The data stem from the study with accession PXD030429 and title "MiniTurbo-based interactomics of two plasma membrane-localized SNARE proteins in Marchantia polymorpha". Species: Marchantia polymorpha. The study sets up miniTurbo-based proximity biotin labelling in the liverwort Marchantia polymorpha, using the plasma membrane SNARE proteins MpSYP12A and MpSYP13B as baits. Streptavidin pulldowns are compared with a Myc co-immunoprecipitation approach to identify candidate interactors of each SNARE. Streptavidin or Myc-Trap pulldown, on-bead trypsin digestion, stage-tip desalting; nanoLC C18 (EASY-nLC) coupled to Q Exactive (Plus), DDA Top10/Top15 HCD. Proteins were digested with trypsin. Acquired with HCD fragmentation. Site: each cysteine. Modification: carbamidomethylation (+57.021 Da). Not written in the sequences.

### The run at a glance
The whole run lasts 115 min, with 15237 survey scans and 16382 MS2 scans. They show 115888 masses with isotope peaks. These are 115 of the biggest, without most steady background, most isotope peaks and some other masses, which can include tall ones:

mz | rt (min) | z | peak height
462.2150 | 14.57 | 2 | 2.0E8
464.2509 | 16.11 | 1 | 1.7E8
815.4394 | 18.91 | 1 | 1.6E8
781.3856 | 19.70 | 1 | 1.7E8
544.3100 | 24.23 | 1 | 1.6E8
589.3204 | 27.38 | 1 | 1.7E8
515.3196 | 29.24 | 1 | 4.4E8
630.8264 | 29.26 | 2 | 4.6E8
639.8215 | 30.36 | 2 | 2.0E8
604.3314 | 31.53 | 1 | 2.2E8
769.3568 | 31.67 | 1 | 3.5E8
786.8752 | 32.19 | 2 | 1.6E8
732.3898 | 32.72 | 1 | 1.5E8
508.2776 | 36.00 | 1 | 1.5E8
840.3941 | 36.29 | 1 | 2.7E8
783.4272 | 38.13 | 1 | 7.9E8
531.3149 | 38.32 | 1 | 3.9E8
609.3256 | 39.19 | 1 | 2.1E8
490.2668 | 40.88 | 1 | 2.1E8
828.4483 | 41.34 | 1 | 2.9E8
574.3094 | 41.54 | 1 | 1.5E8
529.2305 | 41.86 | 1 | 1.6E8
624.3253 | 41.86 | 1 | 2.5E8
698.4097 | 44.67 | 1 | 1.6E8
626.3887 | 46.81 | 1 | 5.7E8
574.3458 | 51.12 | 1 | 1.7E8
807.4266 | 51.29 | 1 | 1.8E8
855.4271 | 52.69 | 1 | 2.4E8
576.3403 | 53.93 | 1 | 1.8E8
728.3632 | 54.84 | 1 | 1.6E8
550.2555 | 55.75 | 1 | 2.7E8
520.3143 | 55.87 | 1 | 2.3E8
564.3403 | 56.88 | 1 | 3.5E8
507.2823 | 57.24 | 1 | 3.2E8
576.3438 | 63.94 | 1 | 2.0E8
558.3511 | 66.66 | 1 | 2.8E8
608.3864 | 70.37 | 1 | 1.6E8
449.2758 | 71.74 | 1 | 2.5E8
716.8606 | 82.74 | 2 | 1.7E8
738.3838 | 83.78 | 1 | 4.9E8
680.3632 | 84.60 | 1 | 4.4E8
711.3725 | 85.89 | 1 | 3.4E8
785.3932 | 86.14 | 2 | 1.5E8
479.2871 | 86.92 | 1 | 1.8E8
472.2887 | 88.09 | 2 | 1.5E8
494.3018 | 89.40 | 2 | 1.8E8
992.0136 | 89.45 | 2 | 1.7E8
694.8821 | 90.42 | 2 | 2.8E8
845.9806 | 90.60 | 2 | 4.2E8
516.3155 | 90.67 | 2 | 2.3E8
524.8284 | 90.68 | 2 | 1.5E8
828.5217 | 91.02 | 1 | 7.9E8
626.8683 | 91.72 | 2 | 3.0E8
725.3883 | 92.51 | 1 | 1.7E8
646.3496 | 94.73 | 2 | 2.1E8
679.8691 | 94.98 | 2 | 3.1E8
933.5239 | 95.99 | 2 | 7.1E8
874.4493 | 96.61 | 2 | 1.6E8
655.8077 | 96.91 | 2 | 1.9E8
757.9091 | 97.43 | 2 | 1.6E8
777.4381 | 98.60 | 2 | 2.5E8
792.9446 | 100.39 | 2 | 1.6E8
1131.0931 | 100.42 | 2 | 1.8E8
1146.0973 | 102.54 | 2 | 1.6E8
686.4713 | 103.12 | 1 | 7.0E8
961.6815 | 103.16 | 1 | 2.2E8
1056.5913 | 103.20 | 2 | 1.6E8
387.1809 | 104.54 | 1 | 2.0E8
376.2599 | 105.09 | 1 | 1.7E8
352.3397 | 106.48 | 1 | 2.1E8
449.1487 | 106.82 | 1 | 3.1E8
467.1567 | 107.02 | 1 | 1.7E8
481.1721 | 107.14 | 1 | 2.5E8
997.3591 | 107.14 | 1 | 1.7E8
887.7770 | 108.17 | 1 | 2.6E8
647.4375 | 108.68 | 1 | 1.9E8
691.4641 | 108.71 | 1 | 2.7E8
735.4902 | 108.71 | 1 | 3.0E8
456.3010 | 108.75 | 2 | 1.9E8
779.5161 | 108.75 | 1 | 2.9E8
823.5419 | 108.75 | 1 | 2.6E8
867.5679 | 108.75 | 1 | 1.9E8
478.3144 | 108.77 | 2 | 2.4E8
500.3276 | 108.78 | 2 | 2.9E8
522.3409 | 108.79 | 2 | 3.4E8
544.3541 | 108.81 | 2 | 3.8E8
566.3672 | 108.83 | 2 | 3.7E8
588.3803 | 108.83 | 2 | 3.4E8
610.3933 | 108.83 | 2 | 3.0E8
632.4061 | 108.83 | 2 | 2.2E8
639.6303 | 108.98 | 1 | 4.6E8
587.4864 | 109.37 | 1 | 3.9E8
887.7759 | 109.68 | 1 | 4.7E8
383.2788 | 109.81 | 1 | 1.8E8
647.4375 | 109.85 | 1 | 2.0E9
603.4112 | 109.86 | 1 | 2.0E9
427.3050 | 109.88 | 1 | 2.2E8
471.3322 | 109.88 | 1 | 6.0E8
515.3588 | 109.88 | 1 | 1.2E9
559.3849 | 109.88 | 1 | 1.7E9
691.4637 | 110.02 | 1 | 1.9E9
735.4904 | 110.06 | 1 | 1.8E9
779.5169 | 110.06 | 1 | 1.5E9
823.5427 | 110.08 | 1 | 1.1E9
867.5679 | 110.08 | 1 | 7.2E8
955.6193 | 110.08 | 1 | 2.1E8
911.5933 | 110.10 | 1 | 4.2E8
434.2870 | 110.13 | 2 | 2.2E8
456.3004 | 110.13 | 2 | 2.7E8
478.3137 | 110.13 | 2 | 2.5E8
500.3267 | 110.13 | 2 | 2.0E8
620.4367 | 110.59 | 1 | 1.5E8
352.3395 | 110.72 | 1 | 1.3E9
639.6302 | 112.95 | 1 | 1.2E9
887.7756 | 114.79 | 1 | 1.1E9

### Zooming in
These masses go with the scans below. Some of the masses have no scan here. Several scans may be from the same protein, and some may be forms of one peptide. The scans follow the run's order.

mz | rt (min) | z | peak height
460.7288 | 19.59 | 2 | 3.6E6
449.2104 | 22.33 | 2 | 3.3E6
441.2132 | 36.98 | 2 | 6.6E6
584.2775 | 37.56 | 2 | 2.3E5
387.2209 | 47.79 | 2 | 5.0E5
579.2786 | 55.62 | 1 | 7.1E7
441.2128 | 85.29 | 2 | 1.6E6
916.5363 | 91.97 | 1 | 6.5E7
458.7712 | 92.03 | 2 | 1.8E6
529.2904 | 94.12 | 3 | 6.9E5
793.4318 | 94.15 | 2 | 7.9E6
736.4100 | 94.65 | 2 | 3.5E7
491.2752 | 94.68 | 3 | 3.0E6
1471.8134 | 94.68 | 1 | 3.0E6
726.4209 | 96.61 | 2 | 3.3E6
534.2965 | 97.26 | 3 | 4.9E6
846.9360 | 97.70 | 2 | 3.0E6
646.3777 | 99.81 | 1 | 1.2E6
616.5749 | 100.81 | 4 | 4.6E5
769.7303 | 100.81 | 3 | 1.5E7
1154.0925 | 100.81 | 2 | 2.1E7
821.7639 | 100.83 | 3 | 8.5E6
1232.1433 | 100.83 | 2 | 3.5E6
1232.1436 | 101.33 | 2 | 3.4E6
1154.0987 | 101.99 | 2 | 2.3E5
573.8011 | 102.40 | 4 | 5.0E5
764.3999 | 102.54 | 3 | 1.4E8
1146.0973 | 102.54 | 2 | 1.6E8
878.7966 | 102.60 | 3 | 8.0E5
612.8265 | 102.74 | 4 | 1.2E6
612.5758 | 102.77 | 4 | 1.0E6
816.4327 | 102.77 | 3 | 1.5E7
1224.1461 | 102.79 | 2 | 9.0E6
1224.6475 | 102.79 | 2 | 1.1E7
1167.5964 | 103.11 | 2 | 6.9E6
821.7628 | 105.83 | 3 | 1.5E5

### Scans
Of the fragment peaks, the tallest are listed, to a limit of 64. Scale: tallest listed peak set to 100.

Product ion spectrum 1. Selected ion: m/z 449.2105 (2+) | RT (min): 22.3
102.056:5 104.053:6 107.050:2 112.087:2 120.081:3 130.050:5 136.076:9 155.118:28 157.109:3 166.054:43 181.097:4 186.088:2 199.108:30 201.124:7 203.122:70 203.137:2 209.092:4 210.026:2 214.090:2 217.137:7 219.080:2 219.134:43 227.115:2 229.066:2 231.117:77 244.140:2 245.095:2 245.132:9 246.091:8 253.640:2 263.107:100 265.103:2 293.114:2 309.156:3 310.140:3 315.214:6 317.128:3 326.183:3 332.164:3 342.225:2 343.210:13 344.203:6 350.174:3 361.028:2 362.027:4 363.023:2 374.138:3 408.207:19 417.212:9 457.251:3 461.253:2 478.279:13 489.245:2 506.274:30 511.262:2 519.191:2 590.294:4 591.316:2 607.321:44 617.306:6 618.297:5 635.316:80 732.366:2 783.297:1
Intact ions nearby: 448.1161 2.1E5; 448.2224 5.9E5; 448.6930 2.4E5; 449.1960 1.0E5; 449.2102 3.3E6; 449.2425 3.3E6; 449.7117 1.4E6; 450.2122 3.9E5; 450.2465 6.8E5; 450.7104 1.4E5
Interpreted peaks: y1 at 166.054; y2 at 263.107; b2 at 244.140; b3 at 343.210; b4 at 506.274; b4^2 at 253.640; b5 at 635.316; b6 at 732.366; y2-CH4SO at 199.108; y2-H2O at 245.095; y3-H2O at 374.138; b2-NH3 at 227.115; b3-NH3 at 326.183; b4-NH3 at 489.245; b5-H2O at 617.306; b5-H2O^2 at 309.156; a3 at 315.214; a4 at 478.279; a5 at 607.321; precursor-CH4SO^2 at 417.212; int(YE) at 293.114; int(SVY) at 350.174; Imm-E at 102.056; Imm-M at 104.053; Imm-R-NH3 at 112.087; Imm-Y at 136.076
Potential peptides:
1. RSVYEPM(ox) - 0.98

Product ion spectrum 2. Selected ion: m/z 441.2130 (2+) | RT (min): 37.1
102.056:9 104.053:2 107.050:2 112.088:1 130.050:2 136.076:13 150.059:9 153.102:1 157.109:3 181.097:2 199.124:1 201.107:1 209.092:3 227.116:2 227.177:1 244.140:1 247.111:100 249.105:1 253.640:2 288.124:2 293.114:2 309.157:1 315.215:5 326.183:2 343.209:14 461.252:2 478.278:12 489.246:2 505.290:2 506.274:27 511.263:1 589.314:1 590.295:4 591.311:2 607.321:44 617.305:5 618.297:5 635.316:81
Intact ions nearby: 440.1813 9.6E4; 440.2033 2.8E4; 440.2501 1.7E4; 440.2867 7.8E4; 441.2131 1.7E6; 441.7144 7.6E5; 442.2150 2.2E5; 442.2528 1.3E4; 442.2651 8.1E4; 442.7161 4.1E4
Compared with scan 1, this peptide measures about 16.00 Da lighter. The peaks in common include scan 1's b2, b3, b4, b4^2 and b5. Moved by the same mass: scan 1's y1 to 150.059, y2 to 247.111.
Interpreted peaks: y1 at 150.059; y2 at 247.111; b2 at 244.140; b3 at 343.209; b4 at 506.274; b4^2 at 253.640; b5 at 635.316; b2-NH3 at 227.116; b3-NH3 at 326.183; b4-NH3 at 489.246; b5-H2O at 617.305; b5-H2O^2 at 309.157; a3 at 315.215; a4 at 478.278; a5 at 607.321; int(YE) at 293.114; Imm-E at 102.056; Imm-M at 104.053; Imm-R-NH3 at 112.088; Imm-Y at 136.076
Potential peptides:
1. RSVYEPM - 0.98

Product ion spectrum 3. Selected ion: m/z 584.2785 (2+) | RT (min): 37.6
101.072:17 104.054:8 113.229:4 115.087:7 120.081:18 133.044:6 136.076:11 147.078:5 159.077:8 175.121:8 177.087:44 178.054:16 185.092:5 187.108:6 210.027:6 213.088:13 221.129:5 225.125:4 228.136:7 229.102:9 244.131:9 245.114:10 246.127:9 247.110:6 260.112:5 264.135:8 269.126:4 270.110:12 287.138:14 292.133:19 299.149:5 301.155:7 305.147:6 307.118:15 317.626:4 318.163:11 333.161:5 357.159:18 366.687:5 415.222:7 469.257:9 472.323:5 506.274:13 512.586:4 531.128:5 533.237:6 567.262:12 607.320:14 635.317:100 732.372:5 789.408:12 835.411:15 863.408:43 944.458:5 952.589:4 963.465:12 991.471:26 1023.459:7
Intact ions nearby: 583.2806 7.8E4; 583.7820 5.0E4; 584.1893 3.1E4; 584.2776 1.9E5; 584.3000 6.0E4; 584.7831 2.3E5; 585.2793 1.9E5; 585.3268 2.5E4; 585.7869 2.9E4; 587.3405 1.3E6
Against scan 2, the neutral mass is about 286.13 Da heavier. The peaks in common include scan 2's b4 and b5. Moved by the same mass: that scan's y2 to 533.237 (y5 here).
Interpreted peaks: y2 at 177.087; y3 at 305.147; y5 at 533.237; b4 at 506.274; b5 at 635.317; b5^2 at 318.163; b6 at 732.372; b6^2 at 366.687; b7 at 863.408; b8 at 991.471; y2-H2O at 159.077; y3-H2O at 287.138; a5 at 607.320; a7 at 835.411; int(SV) at 187.108; int(PM) at 229.102; int(PMQ) at 357.159; Imm-Q at 101.072; Imm-M at 104.054; Imm-Y at 136.076
Potential peptides:
1. RSVYEPMQTG - 0.98

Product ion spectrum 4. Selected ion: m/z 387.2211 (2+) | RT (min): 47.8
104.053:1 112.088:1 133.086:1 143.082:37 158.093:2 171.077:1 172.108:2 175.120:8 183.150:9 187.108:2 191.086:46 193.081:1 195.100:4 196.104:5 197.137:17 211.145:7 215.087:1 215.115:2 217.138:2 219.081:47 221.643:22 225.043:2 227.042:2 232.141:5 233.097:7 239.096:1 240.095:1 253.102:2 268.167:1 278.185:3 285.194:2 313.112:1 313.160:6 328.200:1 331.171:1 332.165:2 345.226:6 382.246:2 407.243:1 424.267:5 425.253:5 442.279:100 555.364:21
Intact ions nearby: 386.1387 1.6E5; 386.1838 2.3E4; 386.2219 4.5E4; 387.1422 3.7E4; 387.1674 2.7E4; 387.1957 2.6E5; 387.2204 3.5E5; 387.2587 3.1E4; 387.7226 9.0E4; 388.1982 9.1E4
Interpreted peaks: y1 at 175.120; y2 at 232.141; y3 at 345.226; y4 at 442.279; y4^2 at 221.643; y5 at 555.364; y5^2 at 278.185; b2 at 219.081; b3 at 332.165; y1-NH3 at 158.093; y2-NH3 at 215.115; y3-NH3 at 328.200; y4-H2O at 424.267; y4-NH3 at 425.253; a2 at 191.086; int(IP-CO) at 183.150; int(IP) at 211.145; int(PIG) at 268.167; Imm-M at 104.053; Imm-R-NH3 at 112.088
Potential peptides:
1. SMIPIGR - 0.98

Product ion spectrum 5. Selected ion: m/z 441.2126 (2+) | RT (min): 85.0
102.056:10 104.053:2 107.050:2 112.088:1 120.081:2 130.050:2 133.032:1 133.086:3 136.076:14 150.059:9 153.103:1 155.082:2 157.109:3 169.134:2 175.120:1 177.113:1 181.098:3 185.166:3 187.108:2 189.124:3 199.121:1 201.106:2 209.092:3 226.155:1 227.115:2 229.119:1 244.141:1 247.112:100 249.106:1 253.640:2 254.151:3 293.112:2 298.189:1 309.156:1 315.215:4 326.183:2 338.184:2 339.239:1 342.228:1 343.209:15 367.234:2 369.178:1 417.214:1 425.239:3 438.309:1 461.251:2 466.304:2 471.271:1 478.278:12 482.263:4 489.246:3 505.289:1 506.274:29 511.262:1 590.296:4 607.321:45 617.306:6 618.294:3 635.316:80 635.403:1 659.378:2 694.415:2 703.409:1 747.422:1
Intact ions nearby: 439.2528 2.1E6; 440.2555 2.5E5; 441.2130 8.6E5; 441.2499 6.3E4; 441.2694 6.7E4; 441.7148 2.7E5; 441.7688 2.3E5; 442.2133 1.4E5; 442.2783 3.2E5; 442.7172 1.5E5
The same precursor as scan 2, but 48 min later. The peaks in common include that scan's b2, b3, b4, b4^2, b5, y1 and y2.
Interpreted peaks: y1 at 150.059; y2 at 247.112; b2 at 244.141; b3 at 343.209; b4 at 506.274; b4^2 at 253.640; b5 at 635.316; b2-NH3 at 227.115; b3-NH3 at 326.183; b4-NH3 at 489.246; b5-H2O at 617.306; b5-NH3 at 618.294; b5-H2O^2 at 309.156; a3 at 315.215; a4 at 478.278; a5 at 607.321; int(SV) at 187.108; int(YE) at 293.112; Imm-E at 102.056; Imm-M at 104.053; Imm-R-NH3 at 112.088; Imm-Y at 136.076
Potential peptides:
1. RSVYEPM - 0.95

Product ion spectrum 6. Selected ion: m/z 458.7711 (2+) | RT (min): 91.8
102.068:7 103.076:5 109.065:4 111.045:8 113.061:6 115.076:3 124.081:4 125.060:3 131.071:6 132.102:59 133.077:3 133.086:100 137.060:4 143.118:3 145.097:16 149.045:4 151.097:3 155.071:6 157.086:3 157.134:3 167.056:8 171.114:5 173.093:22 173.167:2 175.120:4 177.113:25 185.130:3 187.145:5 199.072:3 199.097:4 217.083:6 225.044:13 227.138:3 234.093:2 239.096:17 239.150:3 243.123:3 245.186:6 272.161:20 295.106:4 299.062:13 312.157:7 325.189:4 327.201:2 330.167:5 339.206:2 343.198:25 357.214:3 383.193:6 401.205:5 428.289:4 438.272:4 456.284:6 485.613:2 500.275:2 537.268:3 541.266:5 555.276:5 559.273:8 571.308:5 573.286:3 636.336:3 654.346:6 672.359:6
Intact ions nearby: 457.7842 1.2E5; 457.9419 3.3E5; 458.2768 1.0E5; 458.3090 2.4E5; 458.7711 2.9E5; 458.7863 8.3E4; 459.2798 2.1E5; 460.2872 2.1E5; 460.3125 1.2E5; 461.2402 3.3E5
Interpreted peaks: y1 at 132.102; y2 at 245.186; b2 at 173.093; b3 at 272.161; b4 at 343.198; b5 at 456.284; b6 at 571.308; b7 at 672.359; b4-H2O at 325.189; b5-H2O at 438.272; b7-H2O at 654.346; a2 at 145.097; a5 at 428.289; int(IDT-H2O) at 312.157; int(IDT) at 330.167; int(AIDT) at 401.205
Potential peptides:
1. TAVAIDTIL - 0.99

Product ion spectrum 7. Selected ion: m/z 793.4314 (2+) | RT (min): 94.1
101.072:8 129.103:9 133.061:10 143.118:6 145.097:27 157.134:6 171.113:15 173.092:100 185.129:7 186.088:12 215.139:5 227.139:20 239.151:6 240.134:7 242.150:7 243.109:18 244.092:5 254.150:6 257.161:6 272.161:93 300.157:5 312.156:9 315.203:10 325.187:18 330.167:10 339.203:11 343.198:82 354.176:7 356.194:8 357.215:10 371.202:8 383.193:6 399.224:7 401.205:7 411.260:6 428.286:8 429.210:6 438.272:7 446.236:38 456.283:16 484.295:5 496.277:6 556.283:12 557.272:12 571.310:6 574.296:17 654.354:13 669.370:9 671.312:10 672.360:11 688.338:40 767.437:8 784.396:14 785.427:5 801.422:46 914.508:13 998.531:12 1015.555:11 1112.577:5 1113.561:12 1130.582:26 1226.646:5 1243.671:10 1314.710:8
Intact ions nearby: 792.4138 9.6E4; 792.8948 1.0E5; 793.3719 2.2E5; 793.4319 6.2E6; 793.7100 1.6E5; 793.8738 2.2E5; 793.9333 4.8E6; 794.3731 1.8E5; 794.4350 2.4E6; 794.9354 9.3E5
Relative to scan 6, this peptide measures about 669.32 Da heavier. The peaks in common include that scan's b2, b3, b4, b5, b6 and b7. Shifted by that mass: scan 6's y1 to 801.422 (y7 here), y2 to 914.508 (y8 here).
Interpreted peaks: y1 at 133.061; y4 at 446.236; y5 at 574.296; y6 at 688.338; y7 at 801.422; y8 at 914.508; y9 at 1015.555; y10 at 1130.582; y11 at 1243.671; y12 at 1314.710; b2 at 173.092; b3 at 272.161; b4 at 343.198; b5 at 456.283; b6 at 571.310; b7 at 672.360; y2-H2O at 243.109; y2-NH3 at 244.092; y4-NH3 at 429.210; y5-NH3 at 557.272; y6-NH3 at 671.312; y7-NH3 at 784.396; y9-NH3 at 998.531; y10-H2O at 1112.577; y10-NH3 at 1113.561; y11-NH3 at 1226.646; b3-H2O at 254.150; b4-H2O at 325.187; b5-H2O at 438.272; b8-H2O at 767.437; a2 at 145.097; a4 at 315.203; a5 at 428.286; int(AV-CO) at 143.118; int(AI-CO) at 157.134; int(AV) at 171.113; int(AI) at 185.129; int(GQ) at 186.088; int(TI) at 215.139; int(AVA) at 242.150; int(QK) at 257.161; int(AID) at 300.157; int(IDT-H2O) at 312.156; int(IDT) at 330.167; int(LNQ) at 356.194; int(NQK) at 371.202; int(VAID) at 399.224; int(AIDT) at 401.205; Imm-Q at 101.072
Potential peptides:
1. TAVAIDTILNQKGQN - 0.99

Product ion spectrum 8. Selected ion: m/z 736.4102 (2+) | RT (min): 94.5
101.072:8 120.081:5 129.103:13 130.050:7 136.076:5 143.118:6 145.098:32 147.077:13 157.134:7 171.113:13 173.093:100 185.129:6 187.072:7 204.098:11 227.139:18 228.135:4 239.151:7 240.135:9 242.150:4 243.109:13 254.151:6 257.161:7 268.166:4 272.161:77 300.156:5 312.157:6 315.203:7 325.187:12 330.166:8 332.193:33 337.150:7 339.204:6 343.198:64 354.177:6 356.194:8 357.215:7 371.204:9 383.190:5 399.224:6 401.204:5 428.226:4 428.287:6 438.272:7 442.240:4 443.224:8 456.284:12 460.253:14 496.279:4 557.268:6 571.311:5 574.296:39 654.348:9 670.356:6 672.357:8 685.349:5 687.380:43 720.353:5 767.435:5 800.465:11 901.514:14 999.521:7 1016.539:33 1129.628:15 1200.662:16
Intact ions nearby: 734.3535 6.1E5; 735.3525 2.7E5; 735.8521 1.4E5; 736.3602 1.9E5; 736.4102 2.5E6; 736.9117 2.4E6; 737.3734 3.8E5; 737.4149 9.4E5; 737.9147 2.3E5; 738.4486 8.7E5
Against scan 7, the neutral mass is about 114.04 Da lighter. Recurring here: scan 7's b2, b3, b4, b5, b6 and b7. Shifted by that mass: scan 7's y4 to 332.193 (y3 here), y5 to 460.253 (y4 here), y6 to 574.296 (y5 here), y7 to 687.380 (y6 here), y8 to 800.465 (y7 here).
Interpreted peaks: y1 at 147.077; y2 at 204.098; y3 at 332.193; y4 at 460.253; y5 at 574.296; y6 at 687.380; y7 at 800.465; y8 at 901.514; y9 at 1016.539; y10 at 1129.628; y11 at 1200.662; b2 at 173.093; b3 at 272.161; b4 at 343.198; b5 at 456.284; b6 at 571.311; b7 at 672.357; y1-NH3 at 130.050; y2-NH3 at 187.072; y4-H2O at 442.240; y4-NH3 at 443.224; y5-NH3 at 557.268; y6-NH3 at 670.356; y9-NH3 at 999.521; b3-H2O at 254.151; b4-H2O at 325.187; b5-H2O at 438.272; b7-H2O at 654.348; b8-H2O at 767.435; a2 at 145.098; a4 at 315.203; a5 at 428.287; int(AV-CO) at 143.118; int(AI-CO) at 157.134; int(AV) at 171.113; int(AI) at 185.129; int(LN) at 228.135; int(AVA) at 242.150; int(NQ) at 243.109; int(QK) at 257.161; int(AID) at 300.156; int(IDT-H2O) at 312.157; int(IDT) at 330.166; int(LNQ) at 356.194; int(NQK) at 371.204; int(VAID) at 399.224; int(AIDT) at 401.204; int(NQKG) at 428.226; Imm-Q at 101.072
Potential peptides:
1. TAVAIDTILNQKGQ - 0.99

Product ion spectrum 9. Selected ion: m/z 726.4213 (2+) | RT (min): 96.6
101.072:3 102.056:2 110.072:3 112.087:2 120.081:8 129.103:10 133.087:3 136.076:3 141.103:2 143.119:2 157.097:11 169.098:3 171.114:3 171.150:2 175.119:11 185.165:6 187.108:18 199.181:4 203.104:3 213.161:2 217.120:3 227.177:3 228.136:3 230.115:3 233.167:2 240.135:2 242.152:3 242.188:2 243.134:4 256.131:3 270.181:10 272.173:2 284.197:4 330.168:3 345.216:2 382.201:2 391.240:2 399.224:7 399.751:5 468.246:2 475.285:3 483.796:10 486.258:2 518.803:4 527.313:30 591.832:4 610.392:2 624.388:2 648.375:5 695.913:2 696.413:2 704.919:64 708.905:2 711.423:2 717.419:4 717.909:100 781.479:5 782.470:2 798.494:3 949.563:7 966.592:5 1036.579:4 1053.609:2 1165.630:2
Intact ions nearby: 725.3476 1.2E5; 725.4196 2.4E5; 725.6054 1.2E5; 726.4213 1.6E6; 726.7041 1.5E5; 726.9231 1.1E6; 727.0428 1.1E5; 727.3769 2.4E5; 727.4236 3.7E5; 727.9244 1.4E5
Interpreted peaks: y1 at 175.119; y7 at 798.494; y7^2 at 399.751; y9 at 966.592; y9^2 at 483.796; y10 at 1053.609; y10^2 at 527.313; y11^2 at 591.832; y12^2 at 648.375; b1 at 157.097; b2 at 270.181; b3 at 399.224; b4 at 486.258; y7-NH3^2 at 391.240; y9-NH3 at 949.563; y9-NH3^2 at 475.285; y10-NH3^2 at 518.803; y11-NH3 at 1165.630; b4-H2O at 468.246; a1 at 129.103; a2 at 242.188; precursor-H2O^2 at 717.419; precursor-NH3^2 at 717.909; int(PA-CO) at 141.103; int(GI-CO) at 143.119; int(PA) at 169.098; int(GI) at 171.114; int(II-CO) at 199.181; int(II) at 227.177; int(IE) at 243.134; int(SPA) at 256.131; int(GII) at 284.197; int(IES) at 330.168; Imm-E at 102.056; Imm-R-NH3 at 112.087
Potential peptides:
1. (carb)-LIESPAPGIISRR - 0.85

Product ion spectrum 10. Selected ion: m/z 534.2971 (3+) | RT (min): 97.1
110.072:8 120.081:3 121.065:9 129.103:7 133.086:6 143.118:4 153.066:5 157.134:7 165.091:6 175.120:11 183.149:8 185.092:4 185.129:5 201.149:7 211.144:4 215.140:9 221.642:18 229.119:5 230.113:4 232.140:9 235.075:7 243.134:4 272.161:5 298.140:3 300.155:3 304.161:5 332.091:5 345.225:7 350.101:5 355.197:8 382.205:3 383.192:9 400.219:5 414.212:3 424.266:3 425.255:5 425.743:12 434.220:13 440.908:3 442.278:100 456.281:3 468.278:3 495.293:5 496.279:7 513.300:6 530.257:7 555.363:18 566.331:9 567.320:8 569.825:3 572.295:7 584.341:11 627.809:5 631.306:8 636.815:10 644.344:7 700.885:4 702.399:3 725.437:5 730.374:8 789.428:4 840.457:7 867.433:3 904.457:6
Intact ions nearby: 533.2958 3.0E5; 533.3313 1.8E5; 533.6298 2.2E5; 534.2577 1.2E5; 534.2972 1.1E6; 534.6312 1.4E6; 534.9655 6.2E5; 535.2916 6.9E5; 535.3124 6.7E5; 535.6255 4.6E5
Compared with scan 4, this peptide measures about 827.44 Da heavier. Recurring here: scan 4's y1, y2, y3, y4, y4^2 and y5.
Interpreted peaks: y1 at 175.120; y2 at 232.140; y3 at 345.225; y4 at 442.278; y4^2 at 221.642; y5 at 555.363; y6 at 702.399; y7 at 789.428; y8 at 904.457; b2 at 230.113; b4 at 400.219; b5 at 513.300; b6 at 584.341; y4-H2O at 424.266; y4-NH3 at 425.255; y8-CH4SO at 840.457; b4-H2O at 382.205; b4-NH3 at 383.192; b5-H2O at 495.293; b5-NH3 at 496.279; b6-H2O at 566.331; b6-NH3 at 567.320; int(IA-CO) at 157.134; int(IP-CO) at 183.149; int(IA) at 185.129; int(IP) at 211.144; int(ID) at 229.119; int(SM(ox)) at 235.075; int(TGL) at 272.161; int(AID) at 300.155; int(DSM(ox)-H2O) at 332.091; int(DSM(ox)) at 350.101
Potential peptides:
1. QTGLIAIDSM(ox)IPIGR - 0.99

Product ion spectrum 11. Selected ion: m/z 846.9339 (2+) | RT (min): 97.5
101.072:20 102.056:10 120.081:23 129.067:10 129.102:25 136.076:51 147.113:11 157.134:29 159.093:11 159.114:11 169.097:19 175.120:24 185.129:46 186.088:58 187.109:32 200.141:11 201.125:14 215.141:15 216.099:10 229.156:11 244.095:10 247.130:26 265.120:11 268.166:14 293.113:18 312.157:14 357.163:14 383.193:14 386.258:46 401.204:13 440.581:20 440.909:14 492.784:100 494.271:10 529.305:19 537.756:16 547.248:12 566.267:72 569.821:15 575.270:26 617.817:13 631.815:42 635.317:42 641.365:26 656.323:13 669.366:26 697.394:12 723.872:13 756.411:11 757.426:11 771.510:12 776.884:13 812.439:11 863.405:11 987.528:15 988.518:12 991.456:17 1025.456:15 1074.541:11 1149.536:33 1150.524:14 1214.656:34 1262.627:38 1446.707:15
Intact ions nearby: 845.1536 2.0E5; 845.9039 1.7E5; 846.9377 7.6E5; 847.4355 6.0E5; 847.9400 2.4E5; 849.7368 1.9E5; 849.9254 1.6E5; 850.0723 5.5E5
Compared with scan 3, the neutral mass is about 525.31 Da heavier. Shared peaks include that scan's b5, b7 and b8.
Interpreted peaks: y2 at 247.130; b5 at 635.317; b7 at 863.405; b8 at 991.456; b10 at 1149.536; b10^2 at 575.270; b11 at 1262.627; b11^2 at 631.815; b13^2 at 723.872; y8-H2O at 812.439; b9-H2O^2 at 537.756; b10-H2O^2 at 566.267; Imm-Q at 101.072; Imm-E at 102.056; Imm-Y at 136.076
Potential peptides:
1. RSVYEPMQTGLIAID - 0.65

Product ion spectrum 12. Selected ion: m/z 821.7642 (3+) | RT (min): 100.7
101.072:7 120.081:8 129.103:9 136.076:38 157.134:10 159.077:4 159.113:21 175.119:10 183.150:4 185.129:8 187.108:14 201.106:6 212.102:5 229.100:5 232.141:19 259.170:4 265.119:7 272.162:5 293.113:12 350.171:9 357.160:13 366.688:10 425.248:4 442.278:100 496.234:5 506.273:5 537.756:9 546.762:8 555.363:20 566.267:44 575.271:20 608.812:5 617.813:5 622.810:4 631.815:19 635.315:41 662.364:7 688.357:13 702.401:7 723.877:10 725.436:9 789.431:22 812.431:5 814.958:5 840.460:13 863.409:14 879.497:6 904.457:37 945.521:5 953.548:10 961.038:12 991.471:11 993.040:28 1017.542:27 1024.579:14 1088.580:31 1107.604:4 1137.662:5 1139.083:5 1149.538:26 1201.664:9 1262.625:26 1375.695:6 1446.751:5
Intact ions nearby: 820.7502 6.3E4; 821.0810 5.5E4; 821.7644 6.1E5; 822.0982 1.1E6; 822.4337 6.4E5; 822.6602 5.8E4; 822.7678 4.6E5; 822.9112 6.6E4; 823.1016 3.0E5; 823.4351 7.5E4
Compared with scan 10, this peptide measures about 862.40 Da heavier. Recurring here: scan 10's y1, y2, y4, y5, y6, y7 and y8. Moved by the same mass: scan 10's b4 to 1262.625 (b11 here), b5 to 1375.695 (b12 here), b6 to 1446.751 (b13 here).
Interpreted peaks: y1 at 175.119; y2 at 232.141; y4 at 442.278; y5 at 555.363; y6 at 702.401; y7 at 789.431; y8 at 904.457; y9 at 1017.542; y10 at 1088.580; y11 at 1201.664; b4 at 506.273; b5 at 635.315; b6^2 at 366.688; b7 at 863.409; b8 at 991.471; b8^2 at 496.234; b9^2 at 546.762; b10 at 1149.538; b10^2 at 575.271; b11 at 1262.625; b11^2 at 631.815; b12 at 1375.695; b12^2 at 688.357; b13 at 1446.751; b13^2 at 723.877; y4-NH3 at 425.248; y7-CH4SO at 725.436; y8-CH4SO at 840.460; y9-CH4SO at 953.548; y10-CH4SO at 1024.579; y11-CH4SO at 1137.662; b9-H2O^2 at 537.756; b10-H2O^2 at 566.267; b11-H2O^2 at 622.810; int(IA-CO) at 157.134; int(TG) at 159.077; int(SV-CO) at 159.113; int(IA) at 185.129; int(SV) at 187.108; int(PM-CO) at 201.106; int(PM) at 229.100; int(YE-CO) at 265.119; int(TGL) at 272.162; int(YE) at 293.113; int(SVY) at 350.171; int(PMQ) at 357.160; Imm-Q at 101.072; Imm-Y at 136.076
Potential peptides:
1. RSVYEPMQTGLIAIDSM(ox)IPIGR - 0.99

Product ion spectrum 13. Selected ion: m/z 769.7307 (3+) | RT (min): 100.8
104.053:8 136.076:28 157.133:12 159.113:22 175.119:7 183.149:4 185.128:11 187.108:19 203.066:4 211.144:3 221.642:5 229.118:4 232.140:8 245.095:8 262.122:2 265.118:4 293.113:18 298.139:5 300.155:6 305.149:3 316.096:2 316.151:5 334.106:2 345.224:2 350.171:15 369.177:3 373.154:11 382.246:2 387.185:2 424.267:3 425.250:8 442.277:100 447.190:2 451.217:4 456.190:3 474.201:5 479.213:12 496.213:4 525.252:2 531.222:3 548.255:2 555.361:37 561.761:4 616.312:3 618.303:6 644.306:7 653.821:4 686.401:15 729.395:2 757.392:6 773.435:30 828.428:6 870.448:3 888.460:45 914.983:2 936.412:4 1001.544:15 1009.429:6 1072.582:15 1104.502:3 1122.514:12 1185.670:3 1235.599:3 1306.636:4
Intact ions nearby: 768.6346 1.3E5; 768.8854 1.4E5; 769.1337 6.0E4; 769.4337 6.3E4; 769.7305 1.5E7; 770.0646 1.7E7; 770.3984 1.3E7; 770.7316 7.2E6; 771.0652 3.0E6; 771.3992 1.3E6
Relative to scan 12, the neutral mass is about 156.10 Da lighter. Shared peaks include that scan's y1, y2, y4 and y5. Shifted by that mass: that scan's b4 to 350.171 (b3 here), b5 to 479.213 (b4 here).
Interpreted peaks: y1 at 175.119; y2 at 232.140; y3 at 345.224; y4 at 442.277; y4^2 at 221.642; y5 at 555.361; y6 at 686.401; y7 at 773.435; y8 at 888.460; y9 at 1001.544; y10 at 1072.582; y11 at 1185.670; y17^2 at 914.983; b2 at 187.108; b3 at 350.171; b4 at 479.213; b9 at 1009.429; b10 at 1122.514; b11 at 1235.599; b12 at 1306.636; y4-H2O at 424.267; y4-NH3 at 425.250; y8-H2O at 870.448; b10-H2O at 1104.502; a2 at 159.113; a4 at 451.217; int(IA-CO) at 157.133; int(IP-CO) at 183.149; int(IA) at 185.128; int(DS) at 203.066; int(IP) at 211.144; int(ID) at 229.118; int(PM(ox)) at 245.095; int(YE-CO) at 265.118; int(YE) at 293.113; int(IDS-H2O) at 298.139; int(AID) at 300.155; int(DSM-H2O) at 316.096; int(IDS) at 316.151; int(DSM) at 334.106; int(PM(ox)Q) at 373.154; int(AIDS) at 387.185; int(IDSM) at 447.190; int(PM(ox)QT) at 474.201; int(PM(ox)QTG) at 531.222; int(PM(ox)QTGL) at 644.306; Imm-M at 104.053; Imm-Y at 136.076
Potential peptides:
1. SVYEPM(ox)QTGLIAIDSMIPIGR - 0.99

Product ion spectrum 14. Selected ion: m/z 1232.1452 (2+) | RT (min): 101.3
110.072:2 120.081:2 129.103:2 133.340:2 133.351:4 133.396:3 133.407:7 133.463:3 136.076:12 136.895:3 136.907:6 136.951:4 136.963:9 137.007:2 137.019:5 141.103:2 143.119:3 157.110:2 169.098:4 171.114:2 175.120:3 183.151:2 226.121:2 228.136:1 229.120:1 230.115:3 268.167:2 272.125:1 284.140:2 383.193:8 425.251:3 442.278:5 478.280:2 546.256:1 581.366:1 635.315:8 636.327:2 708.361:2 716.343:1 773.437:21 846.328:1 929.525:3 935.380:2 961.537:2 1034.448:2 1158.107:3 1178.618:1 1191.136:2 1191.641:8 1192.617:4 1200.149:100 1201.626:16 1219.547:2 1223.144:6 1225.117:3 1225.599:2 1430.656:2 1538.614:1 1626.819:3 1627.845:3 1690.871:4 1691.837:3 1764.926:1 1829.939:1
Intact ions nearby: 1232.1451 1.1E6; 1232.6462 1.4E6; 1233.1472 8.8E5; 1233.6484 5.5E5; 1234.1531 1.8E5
The same neutral mass as scan 12, in a different charge state. A modification may sit on another residue here, which would move the fragments between the two sites. The peaks in common include that scan's b5, y1 and y4.
Interpreted peaks: y1 at 175.120; y4 at 442.278; y7 at 773.437; b5 at 635.315; b15 at 1690.871; y1-H2O at 157.110; y4-NH3 at 425.251; precursor-CH4SO^2 at 1200.149; precursor-H2O^2 at 1223.144; Imm-Y at 136.076
Potential peptides:
1. RSVYEPM(ox)QTGLIAIDSMIPIGR - 0.60

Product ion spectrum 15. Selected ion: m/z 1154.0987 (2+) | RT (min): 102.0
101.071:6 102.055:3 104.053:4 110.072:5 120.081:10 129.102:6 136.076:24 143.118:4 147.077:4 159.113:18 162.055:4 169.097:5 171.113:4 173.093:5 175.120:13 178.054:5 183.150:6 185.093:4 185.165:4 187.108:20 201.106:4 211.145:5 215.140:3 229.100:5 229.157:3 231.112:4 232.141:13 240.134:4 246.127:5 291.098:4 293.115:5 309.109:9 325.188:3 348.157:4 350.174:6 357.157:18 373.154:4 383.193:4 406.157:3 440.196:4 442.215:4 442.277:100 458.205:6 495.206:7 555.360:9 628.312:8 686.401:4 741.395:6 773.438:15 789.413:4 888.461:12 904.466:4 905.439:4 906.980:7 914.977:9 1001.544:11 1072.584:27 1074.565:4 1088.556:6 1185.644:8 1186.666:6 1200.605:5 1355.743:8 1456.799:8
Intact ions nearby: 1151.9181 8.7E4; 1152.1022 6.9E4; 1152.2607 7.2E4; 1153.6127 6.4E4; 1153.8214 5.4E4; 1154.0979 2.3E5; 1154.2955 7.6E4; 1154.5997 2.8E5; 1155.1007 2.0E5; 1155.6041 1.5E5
The same neutral mass as scan 13, in a different charge state. Recurring here: that scan's y4, y5, y6, y7, y8, y9, y10 and y17^2.
Interpreted peaks: y1 at 175.120; y2 at 232.141; y4 at 442.277; y5 at 555.360; y6 at 686.401; y7 at 773.438; y8 at 888.461; y9 at 1001.544; y10 at 1072.584; y14 at 1456.799; y17^2 at 914.977; b2 at 187.108; b3 at 350.174; b2-H2O at 169.097; a2 at 159.113; int(GL-CO) at 143.118; int(GL) at 171.113; int(IP-CO) at 183.150; int(IP) at 211.145; int(YE) at 293.115; int(PM(ox)Q) at 373.154; Imm-Q at 101.071; Imm-E at 102.055; Imm-M at 104.053; Imm-Y at 136.076
Potential peptides:
1. SVYEPM(ox)QTGLIAIDSMIPIGR - 0.90

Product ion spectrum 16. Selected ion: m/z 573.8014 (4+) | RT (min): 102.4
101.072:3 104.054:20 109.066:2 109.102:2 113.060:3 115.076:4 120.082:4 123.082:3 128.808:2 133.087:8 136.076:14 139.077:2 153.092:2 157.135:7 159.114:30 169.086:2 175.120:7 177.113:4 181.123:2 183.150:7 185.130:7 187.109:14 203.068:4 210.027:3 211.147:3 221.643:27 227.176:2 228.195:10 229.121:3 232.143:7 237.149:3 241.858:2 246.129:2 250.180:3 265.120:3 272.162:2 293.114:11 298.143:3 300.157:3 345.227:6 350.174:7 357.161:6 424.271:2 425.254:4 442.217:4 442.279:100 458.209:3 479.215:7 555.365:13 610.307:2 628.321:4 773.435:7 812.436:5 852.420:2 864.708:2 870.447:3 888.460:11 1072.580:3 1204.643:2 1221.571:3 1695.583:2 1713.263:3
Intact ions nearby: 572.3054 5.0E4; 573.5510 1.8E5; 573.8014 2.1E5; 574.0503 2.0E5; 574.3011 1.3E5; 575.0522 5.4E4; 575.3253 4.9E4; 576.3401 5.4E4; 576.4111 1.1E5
Interpreted peaks: y1 at 175.120; y2 at 232.143; y3 at 345.227; y4 at 442.279; y4^2 at 221.643; y5 at 555.365; y7 at 773.435; y8 at 888.460; y10 at 1072.580; b2 at 187.109; b3 at 350.174; b4 at 479.215; y4-H2O at 424.271; y4-NH3 at 425.254; y8-H2O at 870.447; a2 at 159.114; int(IA-CO) at 157.135; int(IP-CO) at 183.150; int(IA) at 185.130; int(DS) at 203.068; int(IP) at 211.147; int(LI) at 227.176; int(ID) at 229.121; int(YE-CO) at 265.120; int(TGL) at 272.162; int(YE) at 293.114; int(AID) at 300.157; int(PMQ) at 357.161; int(PMQT) at 458.209; Imm-Q at 101.072; Imm-M at 104.054; Imm-Y at 136.076
Potential peptides:
1. SVYEPMQTGLIAIDSMIPIGR at M+1 - 0.99

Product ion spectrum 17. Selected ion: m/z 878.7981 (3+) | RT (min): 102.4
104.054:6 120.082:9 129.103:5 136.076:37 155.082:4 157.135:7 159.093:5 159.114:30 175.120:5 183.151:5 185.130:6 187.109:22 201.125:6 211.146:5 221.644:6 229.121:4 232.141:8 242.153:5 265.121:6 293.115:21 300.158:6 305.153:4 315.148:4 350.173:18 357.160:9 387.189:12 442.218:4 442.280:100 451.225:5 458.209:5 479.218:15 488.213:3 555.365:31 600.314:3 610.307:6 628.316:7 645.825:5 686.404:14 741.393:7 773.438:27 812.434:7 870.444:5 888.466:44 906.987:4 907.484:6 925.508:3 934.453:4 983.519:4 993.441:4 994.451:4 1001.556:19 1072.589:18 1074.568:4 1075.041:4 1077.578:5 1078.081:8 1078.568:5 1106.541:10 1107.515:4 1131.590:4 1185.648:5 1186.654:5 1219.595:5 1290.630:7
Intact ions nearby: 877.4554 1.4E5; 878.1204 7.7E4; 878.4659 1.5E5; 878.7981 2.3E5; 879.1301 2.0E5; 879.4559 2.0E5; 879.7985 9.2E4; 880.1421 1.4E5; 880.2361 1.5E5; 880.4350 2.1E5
Interpreted peaks: y1 at 175.120; y6 at 686.404; y20^2 at 1077.578; b2 at 187.109; b3 at 350.173; b4 at 479.218; b9 at 993.441; b10 at 1106.541; b11 at 1219.595; b12 at 1290.630; a2 at 159.114; int(AID) at 300.158; int(PMQ) at 357.160; int(AIDS) at 387.189; int(PMQT) at 458.209; int(PMQTGL) at 628.316; Imm-M at 104.054; Imm-Y at 136.076; b9 M+1 at 994.451; y20^2 M+1 at 1078.081
Potential peptides:
1. SVYEPMQTGLIAIDSMIPIGRGQR at M+2 - 0.70

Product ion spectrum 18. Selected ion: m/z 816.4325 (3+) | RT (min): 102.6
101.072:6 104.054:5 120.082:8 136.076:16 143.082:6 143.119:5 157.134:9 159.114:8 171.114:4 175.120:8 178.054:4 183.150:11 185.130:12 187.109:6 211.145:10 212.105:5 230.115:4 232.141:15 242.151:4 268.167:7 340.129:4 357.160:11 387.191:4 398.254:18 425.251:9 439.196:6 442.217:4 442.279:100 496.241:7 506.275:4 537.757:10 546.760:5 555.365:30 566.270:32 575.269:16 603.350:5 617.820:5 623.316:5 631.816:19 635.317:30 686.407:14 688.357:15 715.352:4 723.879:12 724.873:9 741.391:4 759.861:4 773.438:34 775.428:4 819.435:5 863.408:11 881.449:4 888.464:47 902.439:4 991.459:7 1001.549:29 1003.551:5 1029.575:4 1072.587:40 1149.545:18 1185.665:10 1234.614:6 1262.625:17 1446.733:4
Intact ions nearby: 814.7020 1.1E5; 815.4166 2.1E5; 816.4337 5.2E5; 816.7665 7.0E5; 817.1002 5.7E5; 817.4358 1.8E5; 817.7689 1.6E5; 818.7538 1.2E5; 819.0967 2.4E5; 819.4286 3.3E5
Relative to scan 12, the neutral mass is about 16.00 Da lighter. The peaks in common include scan 12's b11^2, b12^2, b13, b13^2, y1, y2, y4 and y5. Moved by the same mass: that scan's y6 to 686.407, y7 to 773.438, y8 to 888.464, y9 to 1001.549, y10 to 1072.587.
Interpreted peaks: y1 at 175.120; y2 at 232.141; y4 at 442.279; y5 at 555.365; y6 at 686.407; y7 at 773.438; y8 at 888.464; y9 at 1001.549; y10 at 1072.587; y11 at 1185.665; b4 at 506.275; b5 at 635.317; b7 at 863.408; b8 at 991.459; b8^2 at 496.241; b9^2 at 546.760; b10 at 1149.545; b10^2 at 575.269; b11 at 1262.625; b11^2 at 631.816; b12^2 at 688.357; b13 at 1446.733; b13^2 at 723.879; b16^2 at 881.449; y4-NH3 at 425.251; b6-NH3 at 715.352; b9-H2O^2 at 537.757; b10-H2O^2 at 566.270; int(GL-CO) at 143.119; int(IA-CO) at 157.134; int(SV-CO) at 159.114; int(GL) at 171.114; int(IP-CO) at 183.150; int(IA) at 185.130; int(SV) at 187.109; int(IP) at 211.145; int(QT-H2O) at 212.105; int(QT) at 230.115; int(PIG) at 268.167; int(PMQ) at 357.160; int(AIDS) at 387.191; Imm-Q at 101.072; Imm-M at 104.054; Imm-Y at 136.076
Potential peptides:
1. RSVYEPMQTGLIAIDSMIPIGR - 0.99

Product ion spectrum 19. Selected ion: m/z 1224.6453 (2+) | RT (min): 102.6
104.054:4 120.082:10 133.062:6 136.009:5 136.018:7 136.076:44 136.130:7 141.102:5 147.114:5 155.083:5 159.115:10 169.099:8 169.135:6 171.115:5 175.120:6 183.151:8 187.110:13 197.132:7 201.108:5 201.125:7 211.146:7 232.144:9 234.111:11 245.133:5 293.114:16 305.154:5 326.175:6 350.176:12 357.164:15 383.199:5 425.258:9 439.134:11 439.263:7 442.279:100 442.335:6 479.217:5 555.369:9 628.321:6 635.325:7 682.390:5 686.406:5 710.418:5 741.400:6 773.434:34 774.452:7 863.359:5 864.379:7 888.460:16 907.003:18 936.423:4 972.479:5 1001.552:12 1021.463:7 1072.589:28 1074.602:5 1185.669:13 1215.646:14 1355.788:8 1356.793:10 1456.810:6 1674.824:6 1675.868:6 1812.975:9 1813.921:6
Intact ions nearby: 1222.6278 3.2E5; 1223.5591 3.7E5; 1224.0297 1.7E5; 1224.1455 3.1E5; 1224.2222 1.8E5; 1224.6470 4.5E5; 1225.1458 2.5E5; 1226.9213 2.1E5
Interpreted peaks: y1 at 175.120; y2 at 232.144; y4 at 442.279; y5 at 555.369; y6 at 686.406; y7 at 773.434; y8 at 888.460; y9 at 1001.552; y10 at 1072.589; y11 at 1185.669; y13 at 1355.788; y14 at 1456.810; y17 at 1812.975; y17^2 at 907.003; b5 at 635.325; b15 at 1674.824; y4-NH3 at 425.258; precursor-NH3^2 at 1215.646; int(SV-CO) at 159.115; int(SV-H2O) at 169.099; int(GL) at 171.115; int(IP-CO) at 183.151; int(SV) at 187.110; int(IP) at 211.146; int(MI) at 245.133; int(YE) at 293.114; int(SVY) at 350.176; int(PMQ) at 357.164; int(SVYE) at 479.217; Imm-M at 104.054; Imm-Y at 136.076; y13 M+1 at 1356.793
Potential peptides:
1. RSVYEPMQTGLIAIDSMIPIGR at M+1 - 0.99

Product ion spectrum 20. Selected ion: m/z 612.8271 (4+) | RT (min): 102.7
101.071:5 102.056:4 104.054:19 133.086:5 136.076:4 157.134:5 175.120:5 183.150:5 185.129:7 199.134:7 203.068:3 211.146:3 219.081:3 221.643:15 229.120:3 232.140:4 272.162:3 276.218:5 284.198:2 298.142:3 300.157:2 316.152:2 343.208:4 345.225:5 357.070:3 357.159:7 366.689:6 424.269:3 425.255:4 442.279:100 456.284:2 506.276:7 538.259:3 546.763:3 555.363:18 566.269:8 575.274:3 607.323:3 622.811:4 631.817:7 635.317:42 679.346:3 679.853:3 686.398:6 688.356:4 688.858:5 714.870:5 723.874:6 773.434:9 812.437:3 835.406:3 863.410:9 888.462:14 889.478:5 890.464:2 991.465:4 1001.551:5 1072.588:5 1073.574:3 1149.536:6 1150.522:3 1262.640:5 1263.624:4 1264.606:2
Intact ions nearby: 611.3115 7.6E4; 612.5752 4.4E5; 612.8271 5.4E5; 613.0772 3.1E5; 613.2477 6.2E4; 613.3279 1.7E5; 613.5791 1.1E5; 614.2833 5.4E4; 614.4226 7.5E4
Interpreted peaks: y1 at 175.120; y2 at 232.140; y3 at 345.225; y4 at 442.279; y4^2 at 221.643; y5 at 555.363; y6 at 686.398; y7 at 773.434; y8 at 888.462; y9 at 1001.551; y10 at 1072.588; b3 at 343.208; b4 at 506.276; b5 at 635.317; b6^2 at 366.689; b7 at 863.410; b8 at 991.465; b9^2 at 546.763; b10 at 1149.536; b10^2 at 575.274; b11 at 1262.640; b11^2 at 631.817; b12^2 at 688.356; b13^2 at 723.874; y4-H2O at 424.269; y4-NH3 at 425.255; b10-H2O^2 at 566.269; b11-H2O^2 at 622.811; b12-H2O^2 at 679.346; b12-NH3^2 at 679.853; b13-H2O^2 at 714.870; a5 at 607.323; int(IA-CO) at 157.134; int(IP-CO) at 183.150; int(IA) at 185.129; int(DS) at 203.068; int(IP) at 211.146; int(SM) at 219.081; int(ID) at 229.120; int(TGL) at 272.162; int(GLI) at 284.198; int(IDS-H2O) at 298.142; int(AID) at 300.157; int(IDS) at 316.152; int(PMQ) at 357.159; Imm-Q at 101.071; Imm-E at 102.056; Imm-M at 104.054; Imm-Y at 136.076; b12^2 M+1 at 688.858
Potential peptides:
1. RSVYEPMQTGLIAIDSMIPIGR at M+1 - 0.99

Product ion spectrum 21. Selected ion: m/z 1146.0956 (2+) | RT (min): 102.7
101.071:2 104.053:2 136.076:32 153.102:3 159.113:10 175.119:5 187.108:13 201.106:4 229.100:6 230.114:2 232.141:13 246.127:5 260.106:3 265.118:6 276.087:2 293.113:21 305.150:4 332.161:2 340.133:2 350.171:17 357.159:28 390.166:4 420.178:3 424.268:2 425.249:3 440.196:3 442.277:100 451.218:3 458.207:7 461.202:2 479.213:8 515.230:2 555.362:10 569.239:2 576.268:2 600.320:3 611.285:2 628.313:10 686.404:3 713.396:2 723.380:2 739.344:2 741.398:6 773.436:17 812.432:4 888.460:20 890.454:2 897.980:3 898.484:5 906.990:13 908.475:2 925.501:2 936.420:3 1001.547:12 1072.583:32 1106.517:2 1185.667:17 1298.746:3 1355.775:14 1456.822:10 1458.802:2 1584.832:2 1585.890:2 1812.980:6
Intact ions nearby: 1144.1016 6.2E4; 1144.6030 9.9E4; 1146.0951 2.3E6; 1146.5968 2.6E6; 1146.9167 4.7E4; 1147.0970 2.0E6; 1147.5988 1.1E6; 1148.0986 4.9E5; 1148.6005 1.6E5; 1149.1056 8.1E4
Against scan 13, the neutral mass is about 15.99 Da lighter. Shared peaks include that scan's y4, y5, y6, y7, y8, y9, y10 and y11. Shifted by that mass, divided by the ion's charge: that scan's b10 to 1106.517, y17^2 to 906.990.
Interpreted peaks: y1 at 175.119; y2 at 232.141; y4 at 442.277; y5 at 555.362; y6 at 686.404; y7 at 773.436; y8 at 888.460; y9 at 1001.547; y10 at 1072.583; y11 at 1185.667; y12 at 1298.746; y13 at 1355.775; y14 at 1456.822; y17 at 1812.980; y17^2 at 906.990; b2 at 187.108; b3 at 350.171; b4 at 479.213; b5 at 576.268; b8 at 936.420; b10 at 1106.517; y4-H2O at 424.268; y4-NH3 at 425.249; y17-H2O^2 at 897.980; y17-NH3^2 at 898.484; b3-H2O at 332.161; b4-H2O at 461.202; a2 at 159.113; a4 at 451.218; int(PM-CO) at 201.106; int(PM) at 229.100; int(QT) at 230.114; int(MQ) at 260.106; int(YE-CO) at 265.118; int(YE) at 293.113; int(PMQ) at 357.159; int(YEP) at 390.166; int(PMQT) at 458.207; int(PMQTG) at 515.230; int(PMQTGL) at 628.313; Imm-Q at 101.071; Imm-M at 104.053; Imm-Y at 136.076
Potential peptides:
1. SVYEPMQTGLIAIDSMIPIGR - 0.99

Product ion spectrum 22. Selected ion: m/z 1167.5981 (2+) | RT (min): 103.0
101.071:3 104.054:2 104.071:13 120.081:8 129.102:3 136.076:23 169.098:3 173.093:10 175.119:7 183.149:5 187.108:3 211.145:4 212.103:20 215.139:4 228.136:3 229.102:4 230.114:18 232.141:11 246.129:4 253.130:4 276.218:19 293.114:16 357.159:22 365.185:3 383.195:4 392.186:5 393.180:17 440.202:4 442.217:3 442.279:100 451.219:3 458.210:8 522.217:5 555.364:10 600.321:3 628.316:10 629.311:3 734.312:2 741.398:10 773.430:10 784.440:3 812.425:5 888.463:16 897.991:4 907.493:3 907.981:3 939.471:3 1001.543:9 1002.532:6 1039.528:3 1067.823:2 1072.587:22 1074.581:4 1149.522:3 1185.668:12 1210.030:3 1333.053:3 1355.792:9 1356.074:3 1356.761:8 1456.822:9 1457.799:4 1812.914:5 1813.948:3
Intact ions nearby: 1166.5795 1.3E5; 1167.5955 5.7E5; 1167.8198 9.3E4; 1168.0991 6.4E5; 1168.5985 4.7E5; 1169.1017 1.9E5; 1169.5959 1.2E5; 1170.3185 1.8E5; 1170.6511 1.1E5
Against scan 21, this peptide measures about 43.00 Da heavier. Shared peaks include scan 21's y5, y7, y8, y9, y10, y11, y13 and y14. Moved by the same mass: scan 21's b2 to 230.114, b3 to 393.180, b4 to 522.217, b10 to 1149.522.
Interpreted peaks: y1 at 175.119; y2 at 232.141; y4 at 442.279; y5 at 555.364; y7 at 773.430; y8 at 888.463; y9 at 1001.543; y10 at 1072.587; y11 at 1185.668; y13 at 1355.792; y14 at 1456.822; b2 at 230.114; b3 at 393.180; b4 at 522.217; b10 at 1149.522; y15-NH3^2 at 784.440; y17-H2O^2 at 897.991; b2-H2O at 212.103; a3 at 365.185; int(IP-CO) at 183.149; int(IP) at 211.145; int(PM) at 229.102; int(YE) at 293.114; int(PMQ) at 357.159; int(VYE) at 392.186; int(PMQT) at 458.210; int(PMQTGL) at 628.316; Imm-Q at 101.071; Imm-M at 104.054; Imm-Y at 136.076
Potential peptides:
1. (carb)-SVYEPMQTGLIAIDSMIPIGR - 0.90

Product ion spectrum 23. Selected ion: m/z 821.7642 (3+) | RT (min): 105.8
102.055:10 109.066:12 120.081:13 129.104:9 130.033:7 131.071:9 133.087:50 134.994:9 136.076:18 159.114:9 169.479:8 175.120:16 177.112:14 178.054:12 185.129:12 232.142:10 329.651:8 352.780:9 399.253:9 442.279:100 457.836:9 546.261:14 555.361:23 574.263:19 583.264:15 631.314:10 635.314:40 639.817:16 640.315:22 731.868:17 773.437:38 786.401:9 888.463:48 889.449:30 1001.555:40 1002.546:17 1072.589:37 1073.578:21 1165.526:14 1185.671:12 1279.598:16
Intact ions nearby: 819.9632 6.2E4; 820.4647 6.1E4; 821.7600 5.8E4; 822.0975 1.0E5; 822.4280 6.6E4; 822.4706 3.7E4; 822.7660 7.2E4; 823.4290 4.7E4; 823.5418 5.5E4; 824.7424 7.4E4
The same precursor as scan 12, but 5 min later. A modification may sit on another residue here, which would move the fragments between the two sites. The peaks in common include scan 12's b5, y1, y2, y4 and y5.
Interpreted peaks: y1 at 175.120; y2 at 232.142; y4 at 442.279; y5 at 555.361; y7 at 773.437; y8 at 888.463; y9 at 1001.555; y10 at 1072.589; y11 at 1185.671; b5 at 635.314; b10 at 1165.526; b10^2 at 583.264; b11^2 at 639.817; b13^2 at 731.868; b16^2 at 889.449; b10-H2O^2 at 574.263; int(IA) at 185.129; Imm-E at 102.055; Imm-Y at 136.076; b11^2 M+1 at 640.315
Potential peptides:
1. RSVYEPM(ox)QTGLIAIDSMIPIGR - 0.99

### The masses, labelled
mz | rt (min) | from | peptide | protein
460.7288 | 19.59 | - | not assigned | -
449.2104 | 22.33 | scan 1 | RSVYEPM(ox) | atpA
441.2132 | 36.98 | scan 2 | RSVYEPM | atpA
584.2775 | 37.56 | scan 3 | RSVYEPMQTG | atpA
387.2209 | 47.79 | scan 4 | SMIPIGR | atpA
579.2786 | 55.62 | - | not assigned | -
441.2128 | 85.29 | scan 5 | RSVYEPM | atpA
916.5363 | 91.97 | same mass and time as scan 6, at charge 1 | TAVAIDTIL | atpA
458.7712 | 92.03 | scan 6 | TAVAIDTIL | atpA
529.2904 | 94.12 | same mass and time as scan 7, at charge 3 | TAVAIDTILNQKGQN | atpA
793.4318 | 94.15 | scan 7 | TAVAIDTILNQKGQN | atpA
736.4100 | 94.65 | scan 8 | TAVAIDTILNQKGQ | atpA
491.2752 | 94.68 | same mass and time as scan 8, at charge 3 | TAVAIDTILNQKGQ | atpA
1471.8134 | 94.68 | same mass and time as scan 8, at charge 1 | TAVAIDTILNQKGQ | atpA
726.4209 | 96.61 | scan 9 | (carb)-LIESPAPGIISRR | atpA
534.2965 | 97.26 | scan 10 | QTGLIAIDSM(ox)IPIGR | atpA
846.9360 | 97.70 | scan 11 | RSVYEPMQTGLIAID (uncertain) | atpA, if the peptide is right
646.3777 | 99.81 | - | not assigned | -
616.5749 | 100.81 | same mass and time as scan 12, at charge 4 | RSVYEPMQTGLIAIDSM(ox)IPIGR | atpA
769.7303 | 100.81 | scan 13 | SVYEPM(ox)QTGLIAIDSMIPIGR | atpA
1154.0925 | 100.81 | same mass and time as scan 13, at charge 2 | SVYEPM(ox)QTGLIAIDSMIPIGR | atpA
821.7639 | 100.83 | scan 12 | RSVYEPMQTGLIAIDSM(ox)IPIGR | atpA
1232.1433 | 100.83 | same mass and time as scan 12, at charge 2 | RSVYEPMQTGLIAIDSM(ox)IPIGR | atpA
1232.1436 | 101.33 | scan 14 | RSVYEPM(ox)QTGLIAIDSMIPIGR (uncertain) | atpA, if the peptide is right
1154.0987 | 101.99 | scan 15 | SVYEPM(ox)QTGLIAIDSMIPIGR | atpA
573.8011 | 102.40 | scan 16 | SVYEPMQTGLIAIDSMIPIGR at M+1 | atpA
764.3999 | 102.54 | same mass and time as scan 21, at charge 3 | SVYEPMQTGLIAIDSMIPIGR | atpA
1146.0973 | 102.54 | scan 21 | SVYEPMQTGLIAIDSMIPIGR | atpA
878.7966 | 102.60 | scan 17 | SVYEPMQTGLIAIDSMIPIGRGQR at M+2 (uncertain) | atpA, if the peptide is right
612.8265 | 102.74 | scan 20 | RSVYEPMQTGLIAIDSMIPIGR at M+1 | atpA
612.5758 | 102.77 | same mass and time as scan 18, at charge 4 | RSVYEPMQTGLIAIDSMIPIGR | atpA
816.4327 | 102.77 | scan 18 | RSVYEPMQTGLIAIDSMIPIGR | atpA
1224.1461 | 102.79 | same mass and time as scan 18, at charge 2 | RSVYEPMQTGLIAIDSMIPIGR | atpA
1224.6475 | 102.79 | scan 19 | RSVYEPMQTGLIAIDSMIPIGR at M+1 | atpA
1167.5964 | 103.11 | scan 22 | (carb)-SVYEPMQTGLIAIDSMIPIGR | atpA
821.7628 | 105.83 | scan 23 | RSVYEPM(ox)QTGLIAIDSMIPIGR | atpA

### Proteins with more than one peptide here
- Scans 1, 2, 3, 4, 5, 6, 7, 8, 9, 10, 12, 13, 15, 16, 18, 19, 20, 21, 22 and 23: 10 peptides of ATP synthase subunit alpha, chloroplastic (atpA, P06283). These scans cover residues 129-162 and 177-191 of its 507 residues. Scans 11, 14 and 17 may belong here too.